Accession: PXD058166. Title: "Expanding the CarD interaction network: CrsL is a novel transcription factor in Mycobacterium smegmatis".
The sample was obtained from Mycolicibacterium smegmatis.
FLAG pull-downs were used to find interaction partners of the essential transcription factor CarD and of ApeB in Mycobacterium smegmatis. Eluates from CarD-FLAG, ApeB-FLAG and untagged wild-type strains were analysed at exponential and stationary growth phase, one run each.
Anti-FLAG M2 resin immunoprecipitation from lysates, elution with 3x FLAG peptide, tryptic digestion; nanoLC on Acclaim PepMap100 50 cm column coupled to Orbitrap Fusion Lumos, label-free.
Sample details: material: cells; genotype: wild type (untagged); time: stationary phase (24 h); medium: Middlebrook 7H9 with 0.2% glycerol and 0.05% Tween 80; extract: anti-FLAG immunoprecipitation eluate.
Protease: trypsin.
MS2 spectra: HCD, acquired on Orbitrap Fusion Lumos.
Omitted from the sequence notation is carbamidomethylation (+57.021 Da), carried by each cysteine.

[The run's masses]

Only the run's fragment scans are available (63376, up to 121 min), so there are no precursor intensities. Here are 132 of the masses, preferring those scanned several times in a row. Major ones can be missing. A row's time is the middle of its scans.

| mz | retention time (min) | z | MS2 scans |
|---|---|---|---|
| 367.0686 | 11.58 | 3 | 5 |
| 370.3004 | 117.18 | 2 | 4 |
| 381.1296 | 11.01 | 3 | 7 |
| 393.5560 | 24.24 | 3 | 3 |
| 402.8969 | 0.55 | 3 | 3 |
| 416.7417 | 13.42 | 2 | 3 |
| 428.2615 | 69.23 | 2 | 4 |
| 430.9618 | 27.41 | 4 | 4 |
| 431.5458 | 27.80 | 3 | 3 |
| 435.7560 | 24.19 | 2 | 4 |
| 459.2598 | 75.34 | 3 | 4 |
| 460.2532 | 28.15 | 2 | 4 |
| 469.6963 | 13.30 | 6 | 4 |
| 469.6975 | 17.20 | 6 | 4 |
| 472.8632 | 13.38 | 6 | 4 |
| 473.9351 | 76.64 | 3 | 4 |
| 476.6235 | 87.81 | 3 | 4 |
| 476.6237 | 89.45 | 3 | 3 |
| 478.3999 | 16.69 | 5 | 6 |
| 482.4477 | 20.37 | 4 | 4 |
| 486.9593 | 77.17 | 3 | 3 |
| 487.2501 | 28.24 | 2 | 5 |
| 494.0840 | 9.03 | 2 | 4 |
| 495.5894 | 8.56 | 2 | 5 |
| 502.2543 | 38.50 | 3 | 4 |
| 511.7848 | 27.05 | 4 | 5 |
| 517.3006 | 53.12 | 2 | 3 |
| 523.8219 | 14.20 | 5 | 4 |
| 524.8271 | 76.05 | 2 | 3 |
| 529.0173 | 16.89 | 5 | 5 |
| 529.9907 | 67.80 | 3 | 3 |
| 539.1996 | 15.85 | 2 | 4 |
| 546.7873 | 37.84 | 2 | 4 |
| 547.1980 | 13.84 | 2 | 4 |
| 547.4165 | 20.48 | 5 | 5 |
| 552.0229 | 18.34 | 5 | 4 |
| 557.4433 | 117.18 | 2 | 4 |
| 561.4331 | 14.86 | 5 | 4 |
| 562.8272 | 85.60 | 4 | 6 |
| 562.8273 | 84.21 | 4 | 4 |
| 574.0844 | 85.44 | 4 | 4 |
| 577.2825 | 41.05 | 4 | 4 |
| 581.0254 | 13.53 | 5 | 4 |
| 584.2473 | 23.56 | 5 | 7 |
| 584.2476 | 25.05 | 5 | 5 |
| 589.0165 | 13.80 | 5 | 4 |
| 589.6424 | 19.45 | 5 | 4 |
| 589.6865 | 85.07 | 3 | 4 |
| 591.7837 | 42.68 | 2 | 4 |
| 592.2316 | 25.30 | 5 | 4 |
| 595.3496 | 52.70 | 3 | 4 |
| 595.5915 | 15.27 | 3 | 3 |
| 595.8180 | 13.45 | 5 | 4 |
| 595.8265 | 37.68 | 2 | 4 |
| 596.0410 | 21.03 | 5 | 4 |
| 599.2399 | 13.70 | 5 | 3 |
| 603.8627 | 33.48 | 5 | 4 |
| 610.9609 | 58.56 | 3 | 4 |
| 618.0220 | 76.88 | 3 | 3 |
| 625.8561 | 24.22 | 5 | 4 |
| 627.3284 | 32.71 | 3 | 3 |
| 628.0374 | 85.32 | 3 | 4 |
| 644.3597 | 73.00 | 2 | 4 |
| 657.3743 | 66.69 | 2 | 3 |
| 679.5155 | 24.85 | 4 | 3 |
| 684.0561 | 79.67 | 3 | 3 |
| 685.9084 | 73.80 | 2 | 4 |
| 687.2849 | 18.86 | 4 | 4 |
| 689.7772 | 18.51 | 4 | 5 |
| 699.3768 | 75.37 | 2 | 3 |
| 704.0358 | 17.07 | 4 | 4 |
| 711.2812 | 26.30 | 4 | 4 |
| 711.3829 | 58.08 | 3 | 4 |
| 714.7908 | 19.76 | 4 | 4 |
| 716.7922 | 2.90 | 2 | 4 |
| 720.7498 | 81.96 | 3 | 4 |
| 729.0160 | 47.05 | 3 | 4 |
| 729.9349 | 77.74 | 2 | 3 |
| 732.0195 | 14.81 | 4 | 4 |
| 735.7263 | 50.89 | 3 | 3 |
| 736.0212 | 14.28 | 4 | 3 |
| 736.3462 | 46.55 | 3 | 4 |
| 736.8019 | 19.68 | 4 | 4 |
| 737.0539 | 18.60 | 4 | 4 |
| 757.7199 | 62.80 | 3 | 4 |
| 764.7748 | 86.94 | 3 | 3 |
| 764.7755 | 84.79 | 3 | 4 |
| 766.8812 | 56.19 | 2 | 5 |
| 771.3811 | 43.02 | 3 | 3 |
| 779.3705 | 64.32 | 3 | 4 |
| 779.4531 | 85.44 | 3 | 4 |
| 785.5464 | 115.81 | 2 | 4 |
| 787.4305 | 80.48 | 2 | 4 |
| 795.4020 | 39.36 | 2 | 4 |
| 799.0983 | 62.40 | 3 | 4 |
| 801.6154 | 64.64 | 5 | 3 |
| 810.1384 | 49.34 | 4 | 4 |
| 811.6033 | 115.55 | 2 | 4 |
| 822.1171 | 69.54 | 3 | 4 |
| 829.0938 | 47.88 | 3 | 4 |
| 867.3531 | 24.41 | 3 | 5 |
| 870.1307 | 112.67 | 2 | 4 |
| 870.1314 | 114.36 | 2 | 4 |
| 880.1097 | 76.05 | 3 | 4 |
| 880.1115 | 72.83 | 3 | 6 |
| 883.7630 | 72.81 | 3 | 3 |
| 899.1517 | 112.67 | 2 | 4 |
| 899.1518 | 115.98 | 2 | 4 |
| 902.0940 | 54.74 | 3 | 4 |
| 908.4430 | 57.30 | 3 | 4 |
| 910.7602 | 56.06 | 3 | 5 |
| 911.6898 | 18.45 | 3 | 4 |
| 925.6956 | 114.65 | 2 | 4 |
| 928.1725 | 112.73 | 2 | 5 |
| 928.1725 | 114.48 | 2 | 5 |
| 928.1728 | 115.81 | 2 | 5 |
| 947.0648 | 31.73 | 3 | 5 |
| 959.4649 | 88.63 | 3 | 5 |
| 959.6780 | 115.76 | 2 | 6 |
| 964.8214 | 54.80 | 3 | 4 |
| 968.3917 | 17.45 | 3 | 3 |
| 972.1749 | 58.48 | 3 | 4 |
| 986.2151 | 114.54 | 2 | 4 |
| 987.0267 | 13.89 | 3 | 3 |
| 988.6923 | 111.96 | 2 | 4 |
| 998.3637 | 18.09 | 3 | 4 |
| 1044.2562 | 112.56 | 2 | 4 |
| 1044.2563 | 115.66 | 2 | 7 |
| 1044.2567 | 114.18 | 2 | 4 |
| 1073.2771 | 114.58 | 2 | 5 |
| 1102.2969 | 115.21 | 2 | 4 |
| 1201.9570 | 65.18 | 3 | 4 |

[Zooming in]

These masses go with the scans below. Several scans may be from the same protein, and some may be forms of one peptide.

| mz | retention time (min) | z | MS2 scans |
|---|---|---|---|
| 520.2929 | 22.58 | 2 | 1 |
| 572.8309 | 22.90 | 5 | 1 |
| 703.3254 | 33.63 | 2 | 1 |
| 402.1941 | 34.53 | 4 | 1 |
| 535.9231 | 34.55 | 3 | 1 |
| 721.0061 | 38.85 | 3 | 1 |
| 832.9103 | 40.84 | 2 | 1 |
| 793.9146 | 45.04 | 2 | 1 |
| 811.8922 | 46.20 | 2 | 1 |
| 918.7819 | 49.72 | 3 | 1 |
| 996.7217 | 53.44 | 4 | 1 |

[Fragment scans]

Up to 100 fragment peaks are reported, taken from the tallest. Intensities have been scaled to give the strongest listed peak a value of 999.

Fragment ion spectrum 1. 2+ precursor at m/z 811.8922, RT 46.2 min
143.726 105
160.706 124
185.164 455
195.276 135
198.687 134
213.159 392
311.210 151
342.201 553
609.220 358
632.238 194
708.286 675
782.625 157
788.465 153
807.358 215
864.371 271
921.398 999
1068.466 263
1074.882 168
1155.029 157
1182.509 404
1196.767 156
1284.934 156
Leading candidate: VLEVNFGGVVNCCR
ID confidence: firm, 99%
Runners-up: n/a
Source protein: Short-chain dehydrogenase/reductase SDR (ephD, I7G4S9)
Fragment matches: y8 921.398, y5 708.286, b3 342.201, a2 185.164, y10 1182.509, b2 213.159, y4 609.220, y7 864.371, y9 1068.466, y6 807.358

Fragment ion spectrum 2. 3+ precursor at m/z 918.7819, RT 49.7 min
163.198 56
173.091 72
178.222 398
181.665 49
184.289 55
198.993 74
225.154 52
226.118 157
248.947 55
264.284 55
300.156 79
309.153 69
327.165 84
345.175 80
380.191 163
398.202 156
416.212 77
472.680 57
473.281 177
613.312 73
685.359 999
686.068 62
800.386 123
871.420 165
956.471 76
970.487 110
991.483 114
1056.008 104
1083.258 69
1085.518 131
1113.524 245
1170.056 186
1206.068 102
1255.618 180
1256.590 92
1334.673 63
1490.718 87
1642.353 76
Leading candidate: ATATAIDEAGGVAHAYGLDVADPDAVQR
ID confidence: good, 90%
Runners-up: n/a
Source protein: Short-chain dehydrogenase/reductase SDR (ephD, I7G4S9)
Fragment matches: y6 685.359, y22²⁺ 1113.524, y23²⁺ 1170.056, y12 1255.618, y4 473.281, y8 871.420, b3-H2O 226.118, b5-H2O 398.202, y10 1085.518, y7 800.386, y20²⁺ 991.483, y9 970.487, y21²⁺ 1056.008, b4-H2O 327.165, b4 345.175, internal-AID 300.156, b5 416.212, b2 173.091

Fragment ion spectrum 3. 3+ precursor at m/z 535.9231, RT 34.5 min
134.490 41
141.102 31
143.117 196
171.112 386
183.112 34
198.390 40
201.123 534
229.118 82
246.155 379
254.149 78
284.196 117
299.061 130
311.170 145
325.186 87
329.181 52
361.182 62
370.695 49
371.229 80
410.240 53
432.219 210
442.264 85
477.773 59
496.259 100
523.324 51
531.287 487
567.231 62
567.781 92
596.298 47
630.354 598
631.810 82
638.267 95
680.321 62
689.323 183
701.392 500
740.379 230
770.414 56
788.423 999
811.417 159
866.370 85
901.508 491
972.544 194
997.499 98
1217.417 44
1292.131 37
Leading candidate: DLDAGHWAPFSHPR
ID confidence: firm, 99%
Runners-up: n/a
Source protein: Short-chain dehydrogenase/reductase SDR (ephD, I7G4S9)
Fragment matches: a2 201.123, y6 740.379, y12²⁺ 689.323, y7 811.417, y4 496.259, y8 997.499, y9²⁺ 567.781, b8 866.370, y11²⁺ 631.810, b2 229.118, y12-H2O²⁺ 680.321, y6²⁺ 370.695, y10²⁺ 596.298
Another precursor seems to contribute: VALSAVVADAR (2+, m/z 536.31): b2 171.112, y2 246.155, b3 284.196, y3 361.182, b4 371.229, y4 432.219, b5 442.264, y5 531.287, y6 630.354, y7 701.392, y8 788.423, y9 901.508, y10 972.544

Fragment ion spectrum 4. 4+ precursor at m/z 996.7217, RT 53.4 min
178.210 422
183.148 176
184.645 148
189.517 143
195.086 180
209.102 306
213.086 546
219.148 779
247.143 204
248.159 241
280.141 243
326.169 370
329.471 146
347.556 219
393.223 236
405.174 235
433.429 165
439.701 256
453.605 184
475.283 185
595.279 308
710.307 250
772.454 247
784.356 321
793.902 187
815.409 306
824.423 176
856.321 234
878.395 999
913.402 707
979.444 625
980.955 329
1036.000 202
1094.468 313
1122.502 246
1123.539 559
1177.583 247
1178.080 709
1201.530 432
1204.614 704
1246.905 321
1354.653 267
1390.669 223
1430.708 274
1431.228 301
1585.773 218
Leading candidate: FVDDVCATHGVPDIVVNNAGIGHAGNFLDTPADQYER
ID confidence: good, 90%
Runners-up: n/a
Source protein: Short-chain dehydrogenase/reductase SDR (ephD, I7G4S9)
Fragment matches: y7 878.395, a2 219.148, y8 979.444, b11 1201.530, internal-PDI 326.169, y18²⁺ 980.955, y9 1094.468, y4 595.279, y7²⁺ 439.701, y5 710.307, b2 247.143
Another precursor seems to contribute: HAAIEFDEPIPSATALHLPLDDPQEAPDGYPIKADTK (4+, m/z 996.50): b2 209.102, y2 248.159, b3 280.141, b4 393.223, y7 772.454, b7 784.356, b8 913.402, b10 1123.539, y11 1204.614

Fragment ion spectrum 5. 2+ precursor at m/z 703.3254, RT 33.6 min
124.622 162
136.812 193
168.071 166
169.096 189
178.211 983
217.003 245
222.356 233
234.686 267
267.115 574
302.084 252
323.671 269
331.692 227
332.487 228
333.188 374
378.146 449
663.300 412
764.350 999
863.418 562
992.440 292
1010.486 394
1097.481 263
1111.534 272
Leading candidate: MYTFVTSQDGTR
ID confidence: firm, 99%
Runners-up: n/a
Source protein: Short-chain dehydrogenase/reductase SDR (ephD, I7G4S9)
Fragment matches: y7 764.350, a2 267.115, y8 863.418, b3-H2O 378.146, y6 663.300, y9 1010.486, y3 333.188, y10 1111.534

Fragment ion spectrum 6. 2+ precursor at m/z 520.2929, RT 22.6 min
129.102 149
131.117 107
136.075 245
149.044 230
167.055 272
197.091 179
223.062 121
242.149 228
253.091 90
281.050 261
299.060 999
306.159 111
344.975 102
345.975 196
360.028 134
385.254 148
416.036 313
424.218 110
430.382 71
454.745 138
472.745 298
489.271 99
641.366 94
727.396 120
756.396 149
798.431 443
Leading candidate: LQAIDTPGPK
ID confidence: tentative, 60%
Runners-up: n/a
Source protein: Short-chain dehydrogenase/reductase SDR (ephD, I7G4S9), if the peptide is right
Fragment matches: y8 798.431, b2 242.149, y1-H2O 129.102, y9-H2O²⁺ 454.745, y7 727.396

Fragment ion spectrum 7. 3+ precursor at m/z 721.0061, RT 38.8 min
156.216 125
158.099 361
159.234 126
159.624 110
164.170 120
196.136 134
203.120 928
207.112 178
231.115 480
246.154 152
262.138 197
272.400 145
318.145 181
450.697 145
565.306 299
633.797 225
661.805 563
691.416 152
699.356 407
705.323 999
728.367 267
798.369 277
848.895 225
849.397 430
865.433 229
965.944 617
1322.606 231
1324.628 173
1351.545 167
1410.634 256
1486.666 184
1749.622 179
Leading candidate: MVSFTSVSGPSTDHYGAYVR
ID confidence: good, 90%
Runners-up: n/a
Source protein: Short-chain dehydrogenase/reductase SDR (ephD, I7G4S9)
Fragment matches: y13²⁺ 705.323, a2 203.120, y18²⁺ 965.944, y12²⁺ 661.805, b2 231.115, y16²⁺+i 849.397, y5 565.306, y15²⁺ 798.369, y6 728.367, y12 1322.606, y7 865.433, y16²⁺ 848.895, b3 318.145

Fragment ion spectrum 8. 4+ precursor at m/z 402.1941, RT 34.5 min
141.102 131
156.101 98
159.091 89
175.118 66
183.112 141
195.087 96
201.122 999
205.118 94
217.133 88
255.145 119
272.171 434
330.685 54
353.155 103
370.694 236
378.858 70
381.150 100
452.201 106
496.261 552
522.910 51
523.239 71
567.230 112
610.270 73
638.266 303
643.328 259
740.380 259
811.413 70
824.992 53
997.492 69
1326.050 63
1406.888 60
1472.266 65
Same neutral mass as scan 3, at another charge and at about the same time. Recurring here: scan 3's y4, y6, y6²⁺, y7 and y8.
Leading candidate: DLDAGHWAPFSHPR
ID confidence: firm, 99%
Runners-up: n/a
Source protein: Short-chain dehydrogenase/reductase SDR (ephD, I7G4S9)
Fragment matches: a2 201.122, y4 496.261, y2 272.171, y5 643.328, y6 740.380, y6²⁺ 370.694, y2-NH3 255.145, internal-AGHW 452.201, internal-DAGH 381.150, internal-GH 195.087, y3²⁺ 205.118, W immonium 159.091, y9³⁺ 378.858, y7 811.413, y8 997.492, y1 175.118

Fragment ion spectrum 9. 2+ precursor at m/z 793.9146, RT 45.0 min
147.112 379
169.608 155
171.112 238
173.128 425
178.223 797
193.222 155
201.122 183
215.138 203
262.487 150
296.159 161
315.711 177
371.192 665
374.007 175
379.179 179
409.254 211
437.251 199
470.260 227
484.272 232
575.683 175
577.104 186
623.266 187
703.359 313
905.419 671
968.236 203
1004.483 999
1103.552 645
Leading candidate: LGAEIVVSDIDEAGAK
ID confidence: good, 90%
Runners-up: n/a
Source protein: Short-chain dehydrogenase/reductase SDR (ephD, I7G4S9)
Fragment matches: y10 1004.483, y9 905.419, b4 371.192, y11 1103.552, y1 147.112, y7 703.359, b2 171.112, b5 484.272, y2-NH3 201.122

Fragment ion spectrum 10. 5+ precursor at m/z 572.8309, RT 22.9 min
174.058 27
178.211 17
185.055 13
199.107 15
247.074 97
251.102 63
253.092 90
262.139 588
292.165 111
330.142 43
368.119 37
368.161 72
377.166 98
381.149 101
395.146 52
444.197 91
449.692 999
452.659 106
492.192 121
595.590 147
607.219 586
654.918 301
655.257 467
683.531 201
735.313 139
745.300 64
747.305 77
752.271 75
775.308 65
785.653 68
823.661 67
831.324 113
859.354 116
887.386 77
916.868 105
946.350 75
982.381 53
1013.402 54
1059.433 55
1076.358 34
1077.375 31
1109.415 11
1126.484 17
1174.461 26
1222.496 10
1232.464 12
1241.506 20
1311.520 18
Leading candidate: no peptide assigned

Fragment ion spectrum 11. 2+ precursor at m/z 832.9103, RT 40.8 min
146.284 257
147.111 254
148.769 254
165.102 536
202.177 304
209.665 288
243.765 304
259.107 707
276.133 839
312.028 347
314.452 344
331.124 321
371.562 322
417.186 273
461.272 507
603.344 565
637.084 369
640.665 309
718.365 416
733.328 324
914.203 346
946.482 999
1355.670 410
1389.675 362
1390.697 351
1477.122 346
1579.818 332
Leading candidate: FQSENLDIDAANSLK
ID confidence: good, 90%
Runners-up: n/a
Source protein: Short-chain dehydrogenase/reductase SDR (ephD, I7G4S9)
Fragment matches: y9 946.482, b2 276.133, b2-NH3 259.107, y6 603.344, y4 461.272, y7 718.365, y13 1389.675, internal-SEN 331.124, y1 147.111

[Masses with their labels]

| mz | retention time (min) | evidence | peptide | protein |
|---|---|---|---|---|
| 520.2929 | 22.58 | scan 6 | LQAIDTPGPK (uncertain) | ephD, if the peptide is right |
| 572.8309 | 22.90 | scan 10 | unknown | - |
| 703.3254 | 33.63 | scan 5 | MYTFVTSQDGTR | ephD |
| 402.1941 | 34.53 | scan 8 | DLDAGHWAPFSHPR | ephD |
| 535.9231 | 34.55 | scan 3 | DLDAGHWAPFSHPR | ephD |
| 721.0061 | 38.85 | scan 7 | MVSFTSVSGPSTDHYGAYVR | ephD |
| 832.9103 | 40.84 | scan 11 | FQSENLDIDAANSLK | ephD |
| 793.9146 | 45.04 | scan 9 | LGAEIVVSDIDEAGAK | ephD |
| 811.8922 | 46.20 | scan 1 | VLEVNFGGVVNCCR | ephD |
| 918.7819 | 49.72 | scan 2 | ATATAIDEAGGVAHAYGLDVADPDAVQR | ephD |
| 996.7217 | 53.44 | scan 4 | FVDDVCATHGVPDIVVNNAGIGHAGNFLDTPADQYER | ephD |

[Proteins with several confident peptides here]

- Scans 1, 2, 3, 4, 5, 7, 8, 9 and 11: 8 peptides of Short-chain dehydrogenase/reductase SDR (ephD, I7G4S9). These scans cover residues 1-12, 119-138, 194-208, 261-274 and 333-427 of its 578 residues. Scan 6 may belong here too.